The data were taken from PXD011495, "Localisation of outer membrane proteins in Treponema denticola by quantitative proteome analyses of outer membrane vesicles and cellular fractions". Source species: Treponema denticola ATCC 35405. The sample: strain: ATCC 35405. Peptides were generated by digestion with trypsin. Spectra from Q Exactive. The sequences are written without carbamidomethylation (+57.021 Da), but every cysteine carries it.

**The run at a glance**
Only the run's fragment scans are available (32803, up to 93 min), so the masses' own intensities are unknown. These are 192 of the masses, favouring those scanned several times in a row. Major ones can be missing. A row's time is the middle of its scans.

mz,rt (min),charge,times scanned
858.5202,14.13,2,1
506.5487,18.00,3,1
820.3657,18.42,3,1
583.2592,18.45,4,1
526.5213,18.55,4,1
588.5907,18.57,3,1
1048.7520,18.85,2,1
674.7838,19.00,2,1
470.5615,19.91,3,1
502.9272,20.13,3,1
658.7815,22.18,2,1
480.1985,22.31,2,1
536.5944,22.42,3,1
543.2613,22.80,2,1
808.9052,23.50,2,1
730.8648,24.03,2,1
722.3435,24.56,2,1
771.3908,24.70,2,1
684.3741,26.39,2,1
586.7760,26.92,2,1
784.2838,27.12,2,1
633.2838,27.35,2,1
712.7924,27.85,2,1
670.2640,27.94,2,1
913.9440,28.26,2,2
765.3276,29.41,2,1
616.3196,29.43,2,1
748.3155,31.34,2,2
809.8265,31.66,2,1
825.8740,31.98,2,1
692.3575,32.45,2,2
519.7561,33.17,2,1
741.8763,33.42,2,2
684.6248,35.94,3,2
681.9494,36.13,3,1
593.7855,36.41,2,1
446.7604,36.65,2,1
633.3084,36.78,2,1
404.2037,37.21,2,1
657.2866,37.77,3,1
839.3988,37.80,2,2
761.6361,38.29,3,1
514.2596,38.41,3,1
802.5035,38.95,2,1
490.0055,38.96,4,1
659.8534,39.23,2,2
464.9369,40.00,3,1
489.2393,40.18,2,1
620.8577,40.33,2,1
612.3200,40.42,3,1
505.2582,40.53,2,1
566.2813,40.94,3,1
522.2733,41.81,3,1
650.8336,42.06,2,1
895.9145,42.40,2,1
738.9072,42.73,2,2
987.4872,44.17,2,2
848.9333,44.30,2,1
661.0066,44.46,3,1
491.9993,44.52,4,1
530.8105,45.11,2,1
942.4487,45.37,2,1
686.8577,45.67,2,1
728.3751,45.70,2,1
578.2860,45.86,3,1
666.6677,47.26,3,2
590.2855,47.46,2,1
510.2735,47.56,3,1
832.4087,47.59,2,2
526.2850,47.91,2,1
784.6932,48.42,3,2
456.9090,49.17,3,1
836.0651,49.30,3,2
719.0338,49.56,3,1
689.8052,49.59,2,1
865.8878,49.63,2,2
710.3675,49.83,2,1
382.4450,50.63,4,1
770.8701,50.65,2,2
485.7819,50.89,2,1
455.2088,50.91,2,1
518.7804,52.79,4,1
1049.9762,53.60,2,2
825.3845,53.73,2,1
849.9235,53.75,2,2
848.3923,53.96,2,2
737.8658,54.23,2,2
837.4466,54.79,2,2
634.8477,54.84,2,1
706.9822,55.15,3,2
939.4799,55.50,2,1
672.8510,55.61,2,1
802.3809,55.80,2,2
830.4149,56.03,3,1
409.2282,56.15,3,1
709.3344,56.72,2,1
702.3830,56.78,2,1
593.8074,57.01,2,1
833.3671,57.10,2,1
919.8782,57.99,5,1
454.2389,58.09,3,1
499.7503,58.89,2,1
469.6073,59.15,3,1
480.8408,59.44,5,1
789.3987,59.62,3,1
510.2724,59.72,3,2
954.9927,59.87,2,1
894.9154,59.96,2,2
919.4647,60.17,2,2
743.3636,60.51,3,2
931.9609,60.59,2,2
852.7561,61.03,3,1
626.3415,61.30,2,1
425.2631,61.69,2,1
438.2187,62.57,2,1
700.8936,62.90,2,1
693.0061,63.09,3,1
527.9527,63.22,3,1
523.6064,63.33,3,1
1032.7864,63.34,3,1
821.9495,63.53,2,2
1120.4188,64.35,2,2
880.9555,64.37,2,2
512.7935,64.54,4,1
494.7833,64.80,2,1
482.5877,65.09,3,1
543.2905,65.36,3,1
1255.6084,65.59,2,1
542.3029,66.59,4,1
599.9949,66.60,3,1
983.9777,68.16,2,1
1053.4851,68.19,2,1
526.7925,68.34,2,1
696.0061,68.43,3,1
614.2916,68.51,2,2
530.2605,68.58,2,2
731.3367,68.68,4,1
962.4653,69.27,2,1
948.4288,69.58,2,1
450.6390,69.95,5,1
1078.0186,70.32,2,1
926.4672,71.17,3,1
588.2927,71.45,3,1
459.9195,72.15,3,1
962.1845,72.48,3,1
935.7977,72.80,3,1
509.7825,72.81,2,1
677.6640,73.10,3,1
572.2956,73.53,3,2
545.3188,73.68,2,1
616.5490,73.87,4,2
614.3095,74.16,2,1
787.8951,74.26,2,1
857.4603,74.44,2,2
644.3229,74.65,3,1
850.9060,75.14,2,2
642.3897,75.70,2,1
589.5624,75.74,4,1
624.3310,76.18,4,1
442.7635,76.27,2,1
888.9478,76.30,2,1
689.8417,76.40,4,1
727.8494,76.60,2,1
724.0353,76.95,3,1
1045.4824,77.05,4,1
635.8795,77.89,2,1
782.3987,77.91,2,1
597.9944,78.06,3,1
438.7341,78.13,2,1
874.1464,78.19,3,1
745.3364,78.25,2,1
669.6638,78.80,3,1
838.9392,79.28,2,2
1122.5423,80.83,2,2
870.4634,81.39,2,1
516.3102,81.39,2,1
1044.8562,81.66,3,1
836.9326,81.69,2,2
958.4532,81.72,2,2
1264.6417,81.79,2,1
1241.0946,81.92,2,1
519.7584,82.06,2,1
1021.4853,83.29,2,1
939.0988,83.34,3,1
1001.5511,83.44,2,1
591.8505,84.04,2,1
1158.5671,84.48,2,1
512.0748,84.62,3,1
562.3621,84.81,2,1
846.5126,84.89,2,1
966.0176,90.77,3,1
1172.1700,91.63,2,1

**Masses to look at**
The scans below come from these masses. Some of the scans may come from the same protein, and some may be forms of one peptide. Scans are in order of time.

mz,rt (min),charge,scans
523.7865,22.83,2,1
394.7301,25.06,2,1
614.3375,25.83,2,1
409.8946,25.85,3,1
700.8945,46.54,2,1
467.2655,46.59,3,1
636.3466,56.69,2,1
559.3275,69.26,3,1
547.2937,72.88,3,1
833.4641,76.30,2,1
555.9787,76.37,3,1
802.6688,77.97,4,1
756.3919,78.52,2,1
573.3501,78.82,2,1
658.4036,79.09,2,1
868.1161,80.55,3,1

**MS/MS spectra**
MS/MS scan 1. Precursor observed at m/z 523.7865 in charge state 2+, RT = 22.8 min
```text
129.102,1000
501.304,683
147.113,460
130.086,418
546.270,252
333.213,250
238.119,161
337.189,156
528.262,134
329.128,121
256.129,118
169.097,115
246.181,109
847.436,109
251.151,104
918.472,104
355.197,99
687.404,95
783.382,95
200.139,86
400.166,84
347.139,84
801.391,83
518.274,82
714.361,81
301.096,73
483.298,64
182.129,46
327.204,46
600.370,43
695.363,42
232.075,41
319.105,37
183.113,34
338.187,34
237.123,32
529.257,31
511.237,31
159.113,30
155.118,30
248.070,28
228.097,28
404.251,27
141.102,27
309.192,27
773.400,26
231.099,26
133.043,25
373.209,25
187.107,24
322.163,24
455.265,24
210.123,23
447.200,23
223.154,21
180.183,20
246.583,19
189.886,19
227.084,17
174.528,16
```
Identified fragments:
* 147.113 = y1
* 246.181 = y2
* 333.213 = y3
* 404.251 = y4
* 501.304 = y5
* 251.151 = y5++
* 600.370 = y6
* 687.404 = y7
* 847.436 = y8
* 918.472 = y9
* 200.139 = b2
* 447.200 = b4
* 546.270 = b5
* 322.163 = b6++
* 714.361 = b7
* 801.391 = b8
* 129.102 = y1-H2O
* 130.086 = y1-NH3
* 483.298 = y5-H2O
* 182.129 = b2-H2O
* 183.113 = b2-NH3
* 528.262 = b5-H2O
* 783.382 = b8-H2O
* 518.274 = a5
* 773.400 = a8
* 141.102 = internal-PA-CO
* 159.113 = internal-SV-CO
* 169.097 = internal-PA
* 187.107 = internal-SV
* 232.075 = internal-AC
* 238.119 = internal-PAS-H2O
* 248.070 = internal-CS
* 256.129 = internal-PAS
* 301.096 = internal-ACS-H2O
* 319.105 = internal-ACS
* 329.128 = internal-CSV-H2O
* 347.139 = internal-CSV
* 355.197 = internal-SVPA
* 133.043 = imm(C(cam))
Interpretation: KACSVPASVK
Confidence in the match: 99%
Competing matches: none found

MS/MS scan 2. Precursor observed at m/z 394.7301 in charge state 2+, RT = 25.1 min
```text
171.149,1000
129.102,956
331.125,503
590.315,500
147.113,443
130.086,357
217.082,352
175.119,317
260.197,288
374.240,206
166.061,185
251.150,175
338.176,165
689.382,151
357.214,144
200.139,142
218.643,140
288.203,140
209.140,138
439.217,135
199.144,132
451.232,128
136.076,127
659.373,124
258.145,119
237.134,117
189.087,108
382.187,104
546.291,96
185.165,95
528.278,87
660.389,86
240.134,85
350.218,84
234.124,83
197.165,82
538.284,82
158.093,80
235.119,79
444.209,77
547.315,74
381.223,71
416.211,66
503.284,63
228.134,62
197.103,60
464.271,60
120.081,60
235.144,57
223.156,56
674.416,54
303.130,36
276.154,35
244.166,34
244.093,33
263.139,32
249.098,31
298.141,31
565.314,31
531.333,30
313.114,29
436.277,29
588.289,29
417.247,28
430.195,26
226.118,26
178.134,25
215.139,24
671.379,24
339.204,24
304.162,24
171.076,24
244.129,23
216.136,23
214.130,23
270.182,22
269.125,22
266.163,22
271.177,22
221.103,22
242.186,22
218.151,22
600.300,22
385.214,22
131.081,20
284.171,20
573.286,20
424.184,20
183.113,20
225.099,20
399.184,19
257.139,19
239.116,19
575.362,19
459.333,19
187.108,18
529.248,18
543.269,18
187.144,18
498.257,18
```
Identified fragments:
* 147.113 = y1
* 260.197 = y2
* 374.240 = y3
* 503.284 = y4
* 590.315 = y5
* 689.382 = y6
* 199.144 = b2
* 129.102 = y1-H2O
* 130.086 = y1-NH3
* 242.186 = y2-H2O
* 357.214 = y3-NH3
* 573.286 = y5-NH3
* 671.379 = y6-H2O
* 171.149 = a2
* 313.114 = internal-SEN-H2O
* 331.125 = internal-SEN
* 430.195 = internal-VSEN
* 444.209 = internal-SENL
Interpretation: VVSENLK
Confidence in the match: 99%
Competing matches: none found

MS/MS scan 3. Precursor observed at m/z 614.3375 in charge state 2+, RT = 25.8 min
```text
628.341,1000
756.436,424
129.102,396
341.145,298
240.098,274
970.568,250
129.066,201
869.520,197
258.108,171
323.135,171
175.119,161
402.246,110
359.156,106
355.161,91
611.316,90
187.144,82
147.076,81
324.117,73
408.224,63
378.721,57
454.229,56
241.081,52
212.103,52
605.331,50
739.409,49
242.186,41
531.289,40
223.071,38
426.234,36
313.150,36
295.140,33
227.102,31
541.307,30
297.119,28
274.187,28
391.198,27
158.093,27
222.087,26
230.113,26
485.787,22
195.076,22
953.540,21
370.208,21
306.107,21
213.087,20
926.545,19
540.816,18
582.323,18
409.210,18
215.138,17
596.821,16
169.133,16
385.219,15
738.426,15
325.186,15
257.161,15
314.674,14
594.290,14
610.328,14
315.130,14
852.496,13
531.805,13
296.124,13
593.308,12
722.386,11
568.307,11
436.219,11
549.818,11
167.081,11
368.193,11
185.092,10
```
Identified fragments:
* 175.119 = y1
* 274.187 = y2
* 402.246 = y3
* 531.289 = y4
* 628.341 = y5
* 314.674 = y5++
* 756.436 = y6
* 378.721 = y6++
* 869.520 = y7
* 970.568 = y8
* 485.787 = y8++
* 549.818 = y9++
* 258.108 = b2
* 359.156 = b3
* 158.093 = y1-NH3
* 257.161 = y2-NH3
* 385.219 = y3-NH3
* 610.328 = y5-H2O
* 611.316 = y5-NH3
* 738.426 = y6-H2O
* 739.409 = y6-NH3
* 370.208 = y6-NH3++
* 852.496 = y7-NH3
* 953.540 = y8-NH3
* 540.816 = y9-H2O++
* 541.307 = y9-NH3++
* 240.098 = b2-H2O
* 241.081 = b2-NH3
* 341.145 = b3-H2O
* 454.229 = b4-H2O
* 582.323 = b5-H2O
* 230.113 = a2
* 605.331 = prec-H2O++
* 187.144 = internal-TI-CO
* 215.138 = internal-TI
* 227.102 = internal-PE
* 242.186 = internal-IK
* 355.161 = internal-PEQ
Interpretation: EQTIKPEQVR
Confidence in the match: 99%
Competing matches: none found

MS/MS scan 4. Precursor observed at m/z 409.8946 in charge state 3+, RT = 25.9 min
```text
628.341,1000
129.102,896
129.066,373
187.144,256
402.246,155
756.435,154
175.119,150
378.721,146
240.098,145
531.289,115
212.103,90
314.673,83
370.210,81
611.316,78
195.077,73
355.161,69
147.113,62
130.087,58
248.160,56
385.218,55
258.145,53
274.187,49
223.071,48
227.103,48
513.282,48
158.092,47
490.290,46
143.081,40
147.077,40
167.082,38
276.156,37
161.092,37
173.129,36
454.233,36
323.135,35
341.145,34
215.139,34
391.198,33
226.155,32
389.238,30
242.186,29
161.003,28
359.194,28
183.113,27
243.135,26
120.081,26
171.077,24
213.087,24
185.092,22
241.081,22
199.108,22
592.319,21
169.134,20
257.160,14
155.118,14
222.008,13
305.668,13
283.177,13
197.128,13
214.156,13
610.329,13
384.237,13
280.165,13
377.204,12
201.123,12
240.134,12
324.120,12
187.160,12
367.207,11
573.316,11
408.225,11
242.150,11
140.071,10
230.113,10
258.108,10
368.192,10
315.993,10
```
The same neutral mass as scan 3, at another charge and at about the same time. The peaks in common include that scan's y1, y2, y3, y4, y5, y5++, y6 and y6++.
Identified fragments:
* 175.119 = y1
* 274.187 = y2
* 402.246 = y3
* 531.289 = y4
* 628.341 = y5
* 314.673 = y5++
* 756.435 = y6
* 378.721 = y6++
* 258.108 = b2
* 158.092 = y1-NH3
* 257.160 = y2-NH3
* 384.237 = y3-H2O
* 385.218 = y3-NH3
* 513.282 = y4-H2O
* 610.329 = y5-H2O
* 611.316 = y5-NH3
* 305.668 = y5-H2O++
* 370.210 = y6-NH3++
* 240.098 = b2-H2O
* 241.081 = b2-NH3
* 341.145 = b3-H2O
* 454.233 = b4-H2O
* 230.113 = a2
* 187.144 = internal-TI-CO
* 197.128 = internal-TI-H2O
* 199.108 = internal-PE-CO
* 215.139 = internal-TI
* 226.155 = internal-KP
* 227.103 = internal-PE
* 242.186 = internal-IK
* 355.161 = internal-PEQ
Interpretation: EQTIKPEQVR
Confidence in the match: 99%
Competing matches: none found

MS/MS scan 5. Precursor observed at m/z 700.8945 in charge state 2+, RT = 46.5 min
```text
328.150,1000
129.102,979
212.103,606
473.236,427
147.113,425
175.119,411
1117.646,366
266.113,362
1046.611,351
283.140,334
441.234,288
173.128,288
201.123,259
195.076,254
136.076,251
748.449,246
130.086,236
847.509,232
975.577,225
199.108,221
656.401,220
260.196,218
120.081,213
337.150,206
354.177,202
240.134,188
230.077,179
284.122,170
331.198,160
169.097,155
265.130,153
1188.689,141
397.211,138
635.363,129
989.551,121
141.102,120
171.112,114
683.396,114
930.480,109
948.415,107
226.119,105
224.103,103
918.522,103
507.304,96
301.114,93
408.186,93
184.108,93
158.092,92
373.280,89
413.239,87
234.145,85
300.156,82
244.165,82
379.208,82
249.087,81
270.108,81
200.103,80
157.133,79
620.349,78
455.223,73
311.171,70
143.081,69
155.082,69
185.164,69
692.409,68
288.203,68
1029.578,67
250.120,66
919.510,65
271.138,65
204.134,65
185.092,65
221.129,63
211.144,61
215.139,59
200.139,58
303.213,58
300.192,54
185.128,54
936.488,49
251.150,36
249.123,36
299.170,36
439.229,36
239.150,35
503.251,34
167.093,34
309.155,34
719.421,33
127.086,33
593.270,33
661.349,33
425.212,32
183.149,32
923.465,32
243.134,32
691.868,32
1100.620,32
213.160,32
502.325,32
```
Identified fragments:
* 147.113 = y1
* 303.213 = y2
* 507.304 = y4
* 635.363 = y5
* 748.449 = y6
* 847.509 = y7
* 975.577 = y8
* 1046.611 = y9
* 1117.646 = y10
* 1188.689 = y11
* 212.103 = b2
* 283.140 = b3
* 354.177 = b4
* 425.212 = b5
* 129.102 = y1-H2O
* 130.086 = y1-NH3
* 1029.578 = y9-NH3
* 1100.620 = y10-NH3
* 195.076 = b2-NH3
* 265.130 = b3-H2O
* 266.113 = b3-NH3
* 337.150 = b4-NH3
* 408.186 = b5-NH3
* 184.108 = a2
* 240.134 = internal-PAA
* 271.138 = internal-AAQ
* 299.170 = internal-AQV
* 311.171 = internal-PAAA
* 439.229 = internal-PAAAQ
* 120.081 = imm(F)
Interpretation: NPAAAQVIQGFRK at M+1
Confidence in the match: 99%
Competing matches: none found

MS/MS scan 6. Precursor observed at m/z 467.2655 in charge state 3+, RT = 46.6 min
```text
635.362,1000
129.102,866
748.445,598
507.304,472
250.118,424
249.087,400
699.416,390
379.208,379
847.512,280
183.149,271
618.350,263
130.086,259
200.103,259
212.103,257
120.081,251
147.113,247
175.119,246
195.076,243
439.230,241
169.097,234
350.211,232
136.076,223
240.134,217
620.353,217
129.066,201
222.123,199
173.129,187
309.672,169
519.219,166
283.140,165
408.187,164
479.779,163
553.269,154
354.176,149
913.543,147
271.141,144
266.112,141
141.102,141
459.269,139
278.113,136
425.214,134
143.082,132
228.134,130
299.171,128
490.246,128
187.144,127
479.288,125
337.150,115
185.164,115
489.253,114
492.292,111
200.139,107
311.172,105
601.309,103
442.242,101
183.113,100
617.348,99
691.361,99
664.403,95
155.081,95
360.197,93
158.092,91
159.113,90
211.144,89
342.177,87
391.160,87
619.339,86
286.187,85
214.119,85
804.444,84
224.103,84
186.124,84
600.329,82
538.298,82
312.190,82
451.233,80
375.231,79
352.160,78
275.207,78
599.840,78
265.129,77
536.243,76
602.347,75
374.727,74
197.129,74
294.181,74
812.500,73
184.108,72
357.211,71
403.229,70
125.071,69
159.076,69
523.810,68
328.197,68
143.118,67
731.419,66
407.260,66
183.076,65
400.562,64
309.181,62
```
Identified fragments:
* 147.113 = y1
* 507.304 = y4
* 635.362 = y5
* 748.445 = y6
* 374.727 = y6++
* 847.512 = y7
* 523.810 = y9++
* 212.103 = b2
* 283.140 = b3
* 354.176 = b4
* 425.214 = b5
* 553.269 = b6
* 129.102 = y1-H2O
* 130.086 = y1-NH3
* 286.187 = y2-NH3
* 309.672 = y5-NH3++
* 731.419 = y6-NH3
* 479.779 = y8-NH3++
* 195.076 = b2-NH3
* 265.129 = b3-H2O
* 266.112 = b3-NH3
* 337.150 = b4-NH3
* 408.187 = b5-NH3
* 536.243 = b6-NH3
* 184.108 = a2
* 214.119 = internal-AAA
* 240.134 = internal-PAA
* 271.141 = internal-AAQ
* 299.171 = internal-AQV
* 311.172 = internal-PAAA
* 342.177 = internal-AAAQ
* 439.230 = internal-PAAAQ
* 489.253 = internal-QGFR
* 538.298 = internal-PAAAQV
* 120.081 = imm(F)
Interpretation: NPAAAQVIQGFRK
Confidence in the match: 99%
Competing matches: none found

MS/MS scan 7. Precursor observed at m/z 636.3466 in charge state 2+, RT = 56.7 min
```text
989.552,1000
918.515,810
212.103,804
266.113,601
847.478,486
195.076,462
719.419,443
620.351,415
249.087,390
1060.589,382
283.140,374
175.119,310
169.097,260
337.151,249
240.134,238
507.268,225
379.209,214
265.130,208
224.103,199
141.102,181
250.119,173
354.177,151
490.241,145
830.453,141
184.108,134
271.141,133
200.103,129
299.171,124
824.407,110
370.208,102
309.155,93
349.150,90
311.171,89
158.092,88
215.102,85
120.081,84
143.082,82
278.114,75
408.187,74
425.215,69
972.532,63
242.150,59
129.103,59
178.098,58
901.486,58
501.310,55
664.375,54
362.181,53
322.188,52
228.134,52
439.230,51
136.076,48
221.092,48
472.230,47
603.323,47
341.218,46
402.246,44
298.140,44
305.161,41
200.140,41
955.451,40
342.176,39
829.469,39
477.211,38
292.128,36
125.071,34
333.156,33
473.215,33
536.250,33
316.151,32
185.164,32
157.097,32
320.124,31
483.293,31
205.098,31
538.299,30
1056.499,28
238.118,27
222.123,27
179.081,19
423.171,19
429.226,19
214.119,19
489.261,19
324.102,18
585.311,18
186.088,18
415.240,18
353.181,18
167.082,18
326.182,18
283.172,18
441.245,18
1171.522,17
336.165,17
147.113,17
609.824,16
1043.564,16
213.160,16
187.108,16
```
Compared with scan 6, the neutral mass is about 128.10 Da lighter. The peaks in common include scan 6's b2, b3, b4 and b5. Shifted by that mass: that scan's y4 to 379.209 (y3 here), y5 to 507.268 (y4 here), y6 to 620.351 (y5 here), y7 to 719.419 (y6 here).
Identified fragments:
* 175.119 = y1
* 322.188 = y2
* 379.209 = y3
* 507.268 = y4
* 620.351 = y5
* 719.419 = y6
* 847.478 = y7
* 918.515 = y8
* 989.552 = y9
* 1060.589 = y10
* 212.103 = b2
* 283.140 = b3
* 354.177 = b4
* 425.215 = b5
* 158.092 = y1-NH3
* 305.161 = y2-NH3
* 362.181 = y3-NH3
* 489.261 = y4-H2O
* 490.241 = y4-NH3
* 603.323 = y5-NH3
* 830.453 = y7-NH3
* 901.486 = y8-NH3
* 972.532 = y9-NH3
* 1043.564 = y10-NH3
* 195.076 = b2-NH3
* 265.130 = b3-H2O
* 266.113 = b3-NH3
* 336.165 = b4-H2O
* 337.151 = b4-NH3
* 408.187 = b5-NH3
* 536.250 = b6-NH3
* 184.108 = a2
* 326.182 = a4
* 141.102 = internal-PA-CO
* 143.082 = internal-AA
* 169.097 = internal-PA
* 185.164 = internal-VI-CO
* 186.088 = internal-QG
* 200.103 = internal-AQ
* 200.140 = internal-QV-CO
* 205.098 = internal-GF
* 213.160 = internal-VI
* 214.119 = internal-AAA
* 228.134 = internal-QV
* 240.134 = internal-PAA
* 242.150 = internal-IQ
* 271.141 = internal-AAQ
* 299.171 = internal-AQV
* 311.171 = internal-PAAA
* 333.156 = internal-QGF
* 341.218 = internal-QVI
* 342.176 = internal-AAAQ
* 370.208 = internal-AAQV
* 439.230 = internal-PAAAQ
* 538.299 = internal-PAAAQV
* 120.081 = imm(F)
Interpretation: NPAAAQVIQGFR
Confidence in the match: 99%
Competing matches: none found

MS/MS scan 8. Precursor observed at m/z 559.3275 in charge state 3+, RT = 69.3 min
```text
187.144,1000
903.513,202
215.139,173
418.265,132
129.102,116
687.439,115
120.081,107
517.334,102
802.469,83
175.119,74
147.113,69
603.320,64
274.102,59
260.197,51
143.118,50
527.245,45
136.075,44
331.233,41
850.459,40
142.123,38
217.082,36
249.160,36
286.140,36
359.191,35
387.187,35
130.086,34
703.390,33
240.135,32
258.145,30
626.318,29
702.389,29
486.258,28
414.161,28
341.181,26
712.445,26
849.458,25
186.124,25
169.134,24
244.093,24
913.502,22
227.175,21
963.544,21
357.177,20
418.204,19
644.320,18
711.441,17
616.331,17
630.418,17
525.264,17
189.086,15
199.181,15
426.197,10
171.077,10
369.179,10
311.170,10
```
Identified fragments:
* 175.119 = y1
* 418.204 = y3
* 603.320 = y5
* 702.389 = y6
* 849.458 = y7
* 486.258 = b4
* 120.081 = imm(F)
* 703.390 = y6 iso1
* 850.459 = y7 iso1
Interpretation: KN(deam)ELLLIFVGKQDR at M+2
Confidence in the match: 70%
Competing matches: none found

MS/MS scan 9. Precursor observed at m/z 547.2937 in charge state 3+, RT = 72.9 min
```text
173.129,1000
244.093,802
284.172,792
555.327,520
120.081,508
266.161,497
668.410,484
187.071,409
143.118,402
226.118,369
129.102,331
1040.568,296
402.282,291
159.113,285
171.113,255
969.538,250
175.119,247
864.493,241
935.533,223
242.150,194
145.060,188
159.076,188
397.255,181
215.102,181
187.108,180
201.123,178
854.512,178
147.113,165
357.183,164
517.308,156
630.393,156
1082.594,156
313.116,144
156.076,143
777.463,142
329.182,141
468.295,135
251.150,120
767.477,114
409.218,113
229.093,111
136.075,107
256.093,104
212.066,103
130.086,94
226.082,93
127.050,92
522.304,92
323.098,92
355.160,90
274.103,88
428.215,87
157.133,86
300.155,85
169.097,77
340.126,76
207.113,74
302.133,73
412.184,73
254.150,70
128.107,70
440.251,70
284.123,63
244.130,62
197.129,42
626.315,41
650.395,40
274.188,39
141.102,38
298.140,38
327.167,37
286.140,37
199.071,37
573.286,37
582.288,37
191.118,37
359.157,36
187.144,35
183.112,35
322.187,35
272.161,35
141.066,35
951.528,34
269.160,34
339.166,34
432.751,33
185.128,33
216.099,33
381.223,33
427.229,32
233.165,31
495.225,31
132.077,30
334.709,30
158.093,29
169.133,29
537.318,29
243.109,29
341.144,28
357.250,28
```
Identified fragments:
* 147.113 = y1
* 284.172 = y2
* 397.255 = y3
* 468.295 = y4
* 555.327 = y5
* 668.410 = y6
* 334.709 = y6++
* 767.477 = y7
* 854.512 = y8
* 969.538 = y9
* 1040.568 = y10
* 145.060 = b2
* 244.130 = b3
* 359.157 = b4
* 129.102 = y1-H2O
* 130.086 = y1-NH3
* 266.161 = y2-H2O
* 537.318 = y5-H2O
* 269.160 = y5-H2O++
* 650.395 = y6-H2O
* 951.528 = y9-H2O
* 127.050 = b2-H2O
* 226.118 = b3-H2O
* 341.144 = b4-H2O
* 412.184 = b5-H2O
* 582.288 = b7-H2O
* 242.150 = internal-AGL
* 244.093 = internal-DAG
* 254.150 = internal-ISA-H2O
* 256.093 = internal-ADS-H2O
* 272.161 = internal-ISA
* 274.103 = internal-ADS
* 284.123 = internal-SVD-H2O
* 286.140 = internal-VDA
* 300.155 = internal-LAD
* 302.133 = internal-SVD
* 322.187 = internal-AIH
* 409.218 = internal-SAIH
Interpretation: GSVDAGLADSVISAIHK
Confidence in the match: 99%
Competing matches: none found

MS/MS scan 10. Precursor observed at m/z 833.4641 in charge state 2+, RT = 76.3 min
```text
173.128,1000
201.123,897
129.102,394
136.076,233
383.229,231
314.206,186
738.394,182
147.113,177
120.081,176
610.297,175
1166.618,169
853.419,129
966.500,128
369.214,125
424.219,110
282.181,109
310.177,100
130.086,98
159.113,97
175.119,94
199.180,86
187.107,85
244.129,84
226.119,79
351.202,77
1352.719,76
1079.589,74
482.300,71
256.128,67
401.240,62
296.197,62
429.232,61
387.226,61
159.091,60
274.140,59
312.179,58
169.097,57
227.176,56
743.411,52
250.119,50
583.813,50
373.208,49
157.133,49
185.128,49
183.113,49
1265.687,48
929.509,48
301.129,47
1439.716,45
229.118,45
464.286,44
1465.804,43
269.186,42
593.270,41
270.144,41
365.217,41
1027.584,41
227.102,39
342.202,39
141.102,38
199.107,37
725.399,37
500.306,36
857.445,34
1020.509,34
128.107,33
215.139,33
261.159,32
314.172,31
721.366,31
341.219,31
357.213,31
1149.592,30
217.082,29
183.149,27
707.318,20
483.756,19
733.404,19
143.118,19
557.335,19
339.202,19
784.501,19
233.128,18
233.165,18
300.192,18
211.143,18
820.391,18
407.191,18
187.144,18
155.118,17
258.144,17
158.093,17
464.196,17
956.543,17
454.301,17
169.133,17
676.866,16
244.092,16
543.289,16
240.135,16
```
Identified fragments:
* 147.113 = y1
* 310.177 = y2
* 424.219 = y3
* 610.297 = y4
* 738.394 = y5
* 853.419 = y6
* 966.500 = y7
* 483.756 = y7++
* 1079.589 = y8
* 1166.618 = y9
* 583.813 = y9++
* 1265.687 = y10
* 1352.719 = y11
* 676.866 = y11++
* 1465.804 = y12
* 733.404 = y12++
* 201.123 = b2
* 314.206 = b3
* 401.240 = b4
* 500.306 = b5
* 129.102 = y1-H2O
* 130.086 = y1-NH3
* 407.191 = y3-NH3
* 593.270 = y4-NH3
* 721.366 = y5-NH3
* 1149.592 = y9-NH3
* 183.113 = b2-H2O
* 296.197 = b3-H2O
* 383.229 = b4-H2O
* 482.300 = b5-H2O
* 173.128 = a2
* 159.113 = internal-SV-CO
* 169.097 = internal-SV-H2O
* 187.107 = internal-SV
* 199.180 = internal-IL-CO
* 227.176 = internal-IL
* 229.118 = internal-LD
* 244.129 = internal-DK
* 256.128 = internal-SVS-H2O
* 274.140 = internal-SVS
* 282.181 = internal-LSV-H2O
* 300.192 = internal-LSV
* 301.129 = internal-WN
* 342.202 = internal-LLD
* 357.213 = internal-LDK
* 387.226 = internal-LSVS
* 429.232 = internal-SLLD
* 464.196 = internal-WNY
* 543.289 = internal-LDKW
* 136.076 = imm(Y)
* 159.091 = imm(W)
Interpretation: SILSVSLLDKWNYK
Confidence in the match: 99%
Competing matches: none found

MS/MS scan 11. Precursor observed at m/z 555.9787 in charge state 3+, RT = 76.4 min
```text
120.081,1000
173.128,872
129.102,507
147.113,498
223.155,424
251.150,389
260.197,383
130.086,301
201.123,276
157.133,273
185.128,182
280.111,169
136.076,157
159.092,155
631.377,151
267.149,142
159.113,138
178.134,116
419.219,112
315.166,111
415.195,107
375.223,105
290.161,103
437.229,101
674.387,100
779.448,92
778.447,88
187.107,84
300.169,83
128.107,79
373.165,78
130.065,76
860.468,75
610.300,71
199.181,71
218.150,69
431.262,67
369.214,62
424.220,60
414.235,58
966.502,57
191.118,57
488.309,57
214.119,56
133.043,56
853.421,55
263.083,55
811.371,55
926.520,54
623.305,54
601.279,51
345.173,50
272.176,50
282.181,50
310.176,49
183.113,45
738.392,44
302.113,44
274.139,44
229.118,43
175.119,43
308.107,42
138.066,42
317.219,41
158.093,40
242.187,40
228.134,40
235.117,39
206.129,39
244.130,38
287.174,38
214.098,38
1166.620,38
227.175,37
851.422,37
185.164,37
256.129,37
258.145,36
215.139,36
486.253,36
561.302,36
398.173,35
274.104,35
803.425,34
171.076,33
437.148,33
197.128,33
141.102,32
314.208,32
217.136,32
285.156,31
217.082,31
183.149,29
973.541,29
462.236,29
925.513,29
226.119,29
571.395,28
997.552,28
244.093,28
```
Same neutral mass as scan 10, at another charge and at about the same time. Recurring here: scan 10's y1, y2, y3, y4, y5, y6, y7 and y9.
Identified fragments:
* 147.113 = y1
* 310.176 = y2
* 424.220 = y3
* 610.300 = y4
* 738.392 = y5
* 853.421 = y6
* 966.502 = y7
* 1166.620 = y9
* 201.123 = b2
* 314.208 = b3
* 129.102 = y1-H2O
* 130.086 = y1-NH3
* 183.113 = b2-H2O
* 173.128 = a2
* 256.129 = internal-SVS-H2O
* 274.139 = internal-SVS
* 136.076 = imm(Y)
* 159.092 = imm(W)
Interpretation: SILSVSLLDKWNYK
Confidence in the match: 99%
Competing matches: none found

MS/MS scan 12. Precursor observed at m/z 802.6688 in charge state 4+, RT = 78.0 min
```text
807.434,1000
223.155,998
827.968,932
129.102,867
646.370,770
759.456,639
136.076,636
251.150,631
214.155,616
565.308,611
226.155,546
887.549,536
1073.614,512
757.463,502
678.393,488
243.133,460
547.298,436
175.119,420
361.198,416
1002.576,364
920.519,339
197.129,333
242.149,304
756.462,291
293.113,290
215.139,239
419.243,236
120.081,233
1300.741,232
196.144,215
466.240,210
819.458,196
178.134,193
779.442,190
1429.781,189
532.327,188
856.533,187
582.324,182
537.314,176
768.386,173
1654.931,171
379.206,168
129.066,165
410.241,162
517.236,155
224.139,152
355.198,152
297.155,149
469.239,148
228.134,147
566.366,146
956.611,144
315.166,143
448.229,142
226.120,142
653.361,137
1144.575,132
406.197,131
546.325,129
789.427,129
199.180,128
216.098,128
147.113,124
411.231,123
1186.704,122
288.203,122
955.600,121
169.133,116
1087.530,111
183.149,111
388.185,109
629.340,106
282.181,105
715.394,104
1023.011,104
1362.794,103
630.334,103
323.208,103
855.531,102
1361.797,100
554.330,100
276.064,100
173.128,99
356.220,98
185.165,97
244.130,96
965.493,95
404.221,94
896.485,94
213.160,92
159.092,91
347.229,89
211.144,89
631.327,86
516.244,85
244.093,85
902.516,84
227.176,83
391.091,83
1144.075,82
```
Identified fragments:
* 175.119 = y1
* 288.203 = y2
* 419.243 = y3
* 532.327 = y4
* 646.370 = y5
* 759.456 = y6
* 887.549 = y7
* 1002.576 = y8
* 1073.614 = y9
* 537.314 = y9++
* 1186.704 = y10
* 1300.741 = y11
* 1429.781 = y12
* 715.394 = y12++
* 779.442 = y13++
* 1654.931 = y14
* 827.968 = y14++
* 965.493 = y16++
* 1023.011 = y17++
* 1087.530 = y18++
* 1144.075 = y19++
* 251.150 = b2
* 379.206 = b3
* 466.240 = b4
* 565.308 = b5
* 678.393 = b6
* 807.434 = b7
* 404.221 = b7++
* 920.519 = b8
* 629.340 = y5-NH3
* 819.458 = y14-NH3++
* 361.198 = b3-H2O
* 448.229 = b4-H2O
* 547.298 = b5-H2O
* 789.427 = b7-H2O
* 902.516 = b8-H2O
* 630.334 = b11-H2O++
* 223.155 = a2
* 185.165 = internal-VI-CO
* 199.180 = internal-IL-CO
* 213.160 = internal-VI
* 214.155 = internal-IQ-CO
* 215.139 = internal-IE-CO
* 216.098 = internal-QS
* 226.155 = internal-PK
* 227.176 = internal-IL
* 228.134 = internal-NI
* 242.149 = internal-IQ
* 243.133 = internal-IE
* 244.093 = internal-EN
* 244.130 = internal-DK
* 276.064 = internal-DC
* 297.155 = internal-QSV-H2O
* 315.166 = internal-QSV
* 355.198 = internal-PKE
* 356.220 = internal-IEI
* 391.091 = internal-DCD
* 469.239 = internal-PKEN
* 582.324 = internal-PKENI
* 653.361 = internal-PKENIA
* 1144.575 = y19++ iso1
Interpretation: HIQSVIEILEDCDPKENIADKINLMIR at M+1
Confidence in the match: 99%
Competing matches: none found

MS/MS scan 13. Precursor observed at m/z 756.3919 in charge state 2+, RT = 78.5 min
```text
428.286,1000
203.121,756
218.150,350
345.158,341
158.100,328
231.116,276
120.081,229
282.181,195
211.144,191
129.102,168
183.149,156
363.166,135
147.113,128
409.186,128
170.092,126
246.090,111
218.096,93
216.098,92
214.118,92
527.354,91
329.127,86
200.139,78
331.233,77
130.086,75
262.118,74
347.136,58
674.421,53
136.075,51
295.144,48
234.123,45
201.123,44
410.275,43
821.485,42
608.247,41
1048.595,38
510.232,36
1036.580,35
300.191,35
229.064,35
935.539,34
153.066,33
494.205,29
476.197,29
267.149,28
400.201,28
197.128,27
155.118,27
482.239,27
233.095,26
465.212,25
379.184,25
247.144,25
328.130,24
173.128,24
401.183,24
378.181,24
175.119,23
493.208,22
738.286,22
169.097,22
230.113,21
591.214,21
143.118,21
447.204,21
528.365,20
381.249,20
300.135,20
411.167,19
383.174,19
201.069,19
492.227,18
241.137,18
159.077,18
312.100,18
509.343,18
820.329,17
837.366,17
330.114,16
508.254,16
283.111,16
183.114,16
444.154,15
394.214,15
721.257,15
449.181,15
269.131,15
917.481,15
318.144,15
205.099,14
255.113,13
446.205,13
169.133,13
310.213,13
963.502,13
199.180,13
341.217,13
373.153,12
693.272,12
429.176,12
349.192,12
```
Identified fragments:
* 147.113 = y1
* 218.150 = y2
* 331.233 = y3
* 428.286 = y4
* 527.354 = y5
* 674.421 = y6
* 821.485 = y7
* 935.539 = y8
* 1036.580 = y9
* 231.116 = b2
* 345.158 = b3
* 476.197 = b4
* 129.102 = y1-H2O
* 130.086 = y1-NH3
* 200.139 = y2-H2O
* 201.123 = y2-NH3
* 410.275 = y4-H2O
* 328.130 = b3-NH3
* 203.121 = a2
* 169.133 = internal-VP-CO
* 183.149 = internal-PL-CO
* 197.128 = internal-VP
* 205.099 = internal-MT-CO
* 211.144 = internal-PL
* 214.118 = internal-VN
* 216.098 = internal-TN
* 218.096 = internal-NM-CO
* 233.095 = internal-MT
* 234.123 = internal-NF-CO
* 246.090 = internal-NM
* 247.144 = internal-FV
* 262.118 = internal-NF
* 267.149 = internal-FF-CO
* 282.181 = internal-PLA
* 295.144 = internal-FF
* 310.213 = internal-VPL
* 329.127 = internal-NMT-H2O
* 347.136 = internal-NMT
* 363.166 = internal-TNF
* 381.249 = internal-VPLA
* 394.214 = internal-FFV
* 409.186 = internal-NFF
* 446.205 = internal-VNMT
* 494.205 = internal-MTNF
* 508.254 = internal-NFFV
* 510.232 = internal-TNFF
* 120.081 = imm(F)
Interpretation: MVNMTNFFVPLAK
Confidence in the match: 99%
Competing matches: none found

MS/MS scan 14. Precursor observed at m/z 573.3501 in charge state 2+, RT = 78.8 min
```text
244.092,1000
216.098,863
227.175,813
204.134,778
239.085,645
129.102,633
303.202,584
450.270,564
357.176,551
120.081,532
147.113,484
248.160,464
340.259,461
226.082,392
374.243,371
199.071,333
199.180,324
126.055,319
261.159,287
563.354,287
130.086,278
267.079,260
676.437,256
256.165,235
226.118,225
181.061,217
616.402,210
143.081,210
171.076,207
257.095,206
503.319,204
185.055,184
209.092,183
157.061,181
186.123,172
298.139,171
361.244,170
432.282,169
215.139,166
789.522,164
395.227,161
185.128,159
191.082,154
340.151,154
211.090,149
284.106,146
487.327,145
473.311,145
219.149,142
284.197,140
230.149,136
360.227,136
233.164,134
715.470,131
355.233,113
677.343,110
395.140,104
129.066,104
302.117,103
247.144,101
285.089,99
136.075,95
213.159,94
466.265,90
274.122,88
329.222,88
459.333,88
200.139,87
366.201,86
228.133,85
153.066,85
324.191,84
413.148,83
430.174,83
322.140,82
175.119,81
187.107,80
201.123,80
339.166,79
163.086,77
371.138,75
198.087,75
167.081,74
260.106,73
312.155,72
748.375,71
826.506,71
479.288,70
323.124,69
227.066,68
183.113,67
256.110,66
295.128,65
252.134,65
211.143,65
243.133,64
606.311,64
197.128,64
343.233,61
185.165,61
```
Identified fragments:
* 147.113 = y1
* 204.134 = y2
* 303.202 = y3
* 450.270 = y4
* 563.354 = y5
* 676.437 = y6
* 789.522 = y7
* 244.092 = b2
* 357.176 = b3
* 129.102 = y1-H2O
* 130.086 = y1-NH3
* 186.123 = y2-H2O
* 187.107 = y2-NH3
* 226.082 = b2-H2O
* 227.066 = b2-NH3
* 339.166 = b3-H2O
* 340.151 = b3-NH3
* 216.098 = a2
* 340.259 = internal-LLL
* 360.227 = internal-IFV
* 374.243 = internal-LIF
* 473.311 = internal-LIFV
* 487.327 = internal-LLIF
* 120.081 = imm(F)
Interpretation: NELLLIFVGK
Confidence in the match: 99%
Competing matches: none found

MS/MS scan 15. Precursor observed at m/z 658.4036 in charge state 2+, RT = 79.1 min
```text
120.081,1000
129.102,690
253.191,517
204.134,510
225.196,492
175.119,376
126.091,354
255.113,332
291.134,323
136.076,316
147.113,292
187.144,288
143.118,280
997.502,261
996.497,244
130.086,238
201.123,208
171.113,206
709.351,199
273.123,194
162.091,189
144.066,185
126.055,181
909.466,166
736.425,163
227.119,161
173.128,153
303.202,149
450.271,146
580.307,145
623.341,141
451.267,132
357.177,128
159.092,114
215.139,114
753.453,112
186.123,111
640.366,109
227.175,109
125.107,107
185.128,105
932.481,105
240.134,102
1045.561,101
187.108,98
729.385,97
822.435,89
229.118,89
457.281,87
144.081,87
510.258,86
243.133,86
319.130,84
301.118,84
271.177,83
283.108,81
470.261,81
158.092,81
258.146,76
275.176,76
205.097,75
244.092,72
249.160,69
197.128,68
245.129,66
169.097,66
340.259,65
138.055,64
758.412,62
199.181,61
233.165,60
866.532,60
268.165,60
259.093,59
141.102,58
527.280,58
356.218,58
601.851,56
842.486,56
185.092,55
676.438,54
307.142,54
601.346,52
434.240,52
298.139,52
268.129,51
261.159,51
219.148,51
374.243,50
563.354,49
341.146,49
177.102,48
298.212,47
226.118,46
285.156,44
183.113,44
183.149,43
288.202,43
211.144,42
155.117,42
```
Against scan 14, the neutral mass is about 170.11 Da heavier. Shared peaks include scan 14's y1, y2, y3, y4, y5 and y6. Shifted by that mass: scan 14's b3 to 527.280 (b4 here).
Identified fragments:
* 147.113 = y1
* 204.134 = y2
* 303.202 = y3
* 450.271 = y4
* 563.354 = y5
* 676.438 = y6
* 171.113 = b1
* 285.156 = b2
* 527.280 = b4
* 640.366 = b5
* 753.453 = b6
* 866.532 = b7
* 129.102 = y1-H2O
* 130.086 = y1-NH3
* 186.123 = y2-H2O
* 187.108 = y2-NH3
* 268.129 = b2-NH3
* 510.258 = b4-NH3
* 623.341 = b5-NH3
* 736.425 = b6-NH3
* 143.118 = a1
* 340.259 = internal-LLL
* 356.218 = internal-ELL
* 357.177 = internal-NEL
* 374.243 = internal-LIF
* 470.261 = internal-NELL
* 120.081 = imm(F)
Interpretation: (ac)-KNELLLIFVGK
Confidence in the match: 85%
Competing matches: none found

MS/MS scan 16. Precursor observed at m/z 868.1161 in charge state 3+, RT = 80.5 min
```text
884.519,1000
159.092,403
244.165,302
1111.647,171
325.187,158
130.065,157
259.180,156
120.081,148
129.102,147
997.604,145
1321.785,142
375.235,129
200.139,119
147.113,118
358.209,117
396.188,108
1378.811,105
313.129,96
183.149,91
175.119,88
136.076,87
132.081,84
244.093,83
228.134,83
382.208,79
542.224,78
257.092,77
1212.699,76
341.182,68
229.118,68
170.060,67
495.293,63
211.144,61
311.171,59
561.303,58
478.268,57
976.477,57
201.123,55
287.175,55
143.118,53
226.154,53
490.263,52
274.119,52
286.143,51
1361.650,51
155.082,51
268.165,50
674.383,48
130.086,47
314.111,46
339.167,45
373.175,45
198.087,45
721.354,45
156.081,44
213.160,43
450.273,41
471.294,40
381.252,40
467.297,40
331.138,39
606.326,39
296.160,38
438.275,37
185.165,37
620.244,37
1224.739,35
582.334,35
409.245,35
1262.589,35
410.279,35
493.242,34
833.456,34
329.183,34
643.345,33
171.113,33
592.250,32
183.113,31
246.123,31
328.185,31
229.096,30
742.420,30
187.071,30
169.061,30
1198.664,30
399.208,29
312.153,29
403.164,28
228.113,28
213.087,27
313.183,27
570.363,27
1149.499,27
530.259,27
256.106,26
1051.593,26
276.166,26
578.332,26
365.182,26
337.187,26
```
Identified fragments:
* 147.113 = y1
* 244.165 = y2
* 358.209 = y3
* 471.294 = y4
* 570.363 = y5
* 1212.699 = y11
* 274.119 = b2
* 331.138 = b3
* 129.102 = y1-H2O
* 130.086 = y1-NH3
* 226.154 = y2-H2O
* 341.182 = y3-NH3
* 256.106 = b2-H2O
* 313.129 = b3-H2O
* 246.123 = a2
* 325.187 = internal-INP
* 328.185 = internal-DLV
* 373.175 = internal-SGID
* 530.259 = internal-PDLGF
* 643.345 = internal-PDLGFI
* 120.081 = imm(F)
* 136.076 = imm(Y)
* 159.092 = imm(W)
Interpretation: WSGIDLVFGYDHPDLGFIVINPK
Confidence in the match: 90%
Competing matches: none found

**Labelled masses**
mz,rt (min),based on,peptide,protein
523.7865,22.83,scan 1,KACSVPASVK,Uncharacterized protein (Q73PF6)
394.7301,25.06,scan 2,VVSENLK,Uncharacterized protein (Q73PF6)
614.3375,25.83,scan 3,EQTIKPEQVR,Uncharacterized protein (Q73PF6)
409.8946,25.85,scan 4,EQTIKPEQVR,Uncharacterized protein (Q73PF6)
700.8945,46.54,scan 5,NPAAAQVIQGFRK at M+1,Uncharacterized protein (Q73PF6)
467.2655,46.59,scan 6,NPAAAQVIQGFRK,Uncharacterized protein (Q73PF6)
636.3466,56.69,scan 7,NPAAAQVIQGFR,Uncharacterized protein (Q73PF6)
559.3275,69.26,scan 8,KN(deam)ELLLIFVGKQDR at M+2 (uncertain),"Uncharacterized protein (Q73PF6), if the peptide is right"
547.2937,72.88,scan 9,GSVDAGLADSVISAIHK,Uncharacterized protein (Q73PF6)
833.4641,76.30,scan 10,SILSVSLLDKWNYK,Uncharacterized protein (Q73PF6)
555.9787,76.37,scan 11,SILSVSLLDKWNYK,Uncharacterized protein (Q73PF6)
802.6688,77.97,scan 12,HIQSVIEILEDCDPKENIADKINLMIR at M+1,Uncharacterized protein (Q73PF6)
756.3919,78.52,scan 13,MVNMTNFFVPLAK,Uncharacterized protein (Q73PF6)
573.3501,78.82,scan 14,NELLLIFVGK,Uncharacterized protein (Q73PF6)
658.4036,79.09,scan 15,(ac)-KNELLLIFVGK,Uncharacterized protein (Q73PF6)
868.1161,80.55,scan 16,WSGIDLVFGYDHPDLGFIVINPK,Uncharacterized protein (Q73PF6)

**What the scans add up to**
- Scans 1, 2, 3, 4, 5, 6, 7, 9, 10, 11, 12, 13, 14, 15 and 16: 12 peptides of Uncharacterized protein (TDE_0843, Q73PF6). These scans cover residues 1-13, 23-80, 96-141, 145-161 and 166-175 of its 341 residues. Scan 8 may belong here too.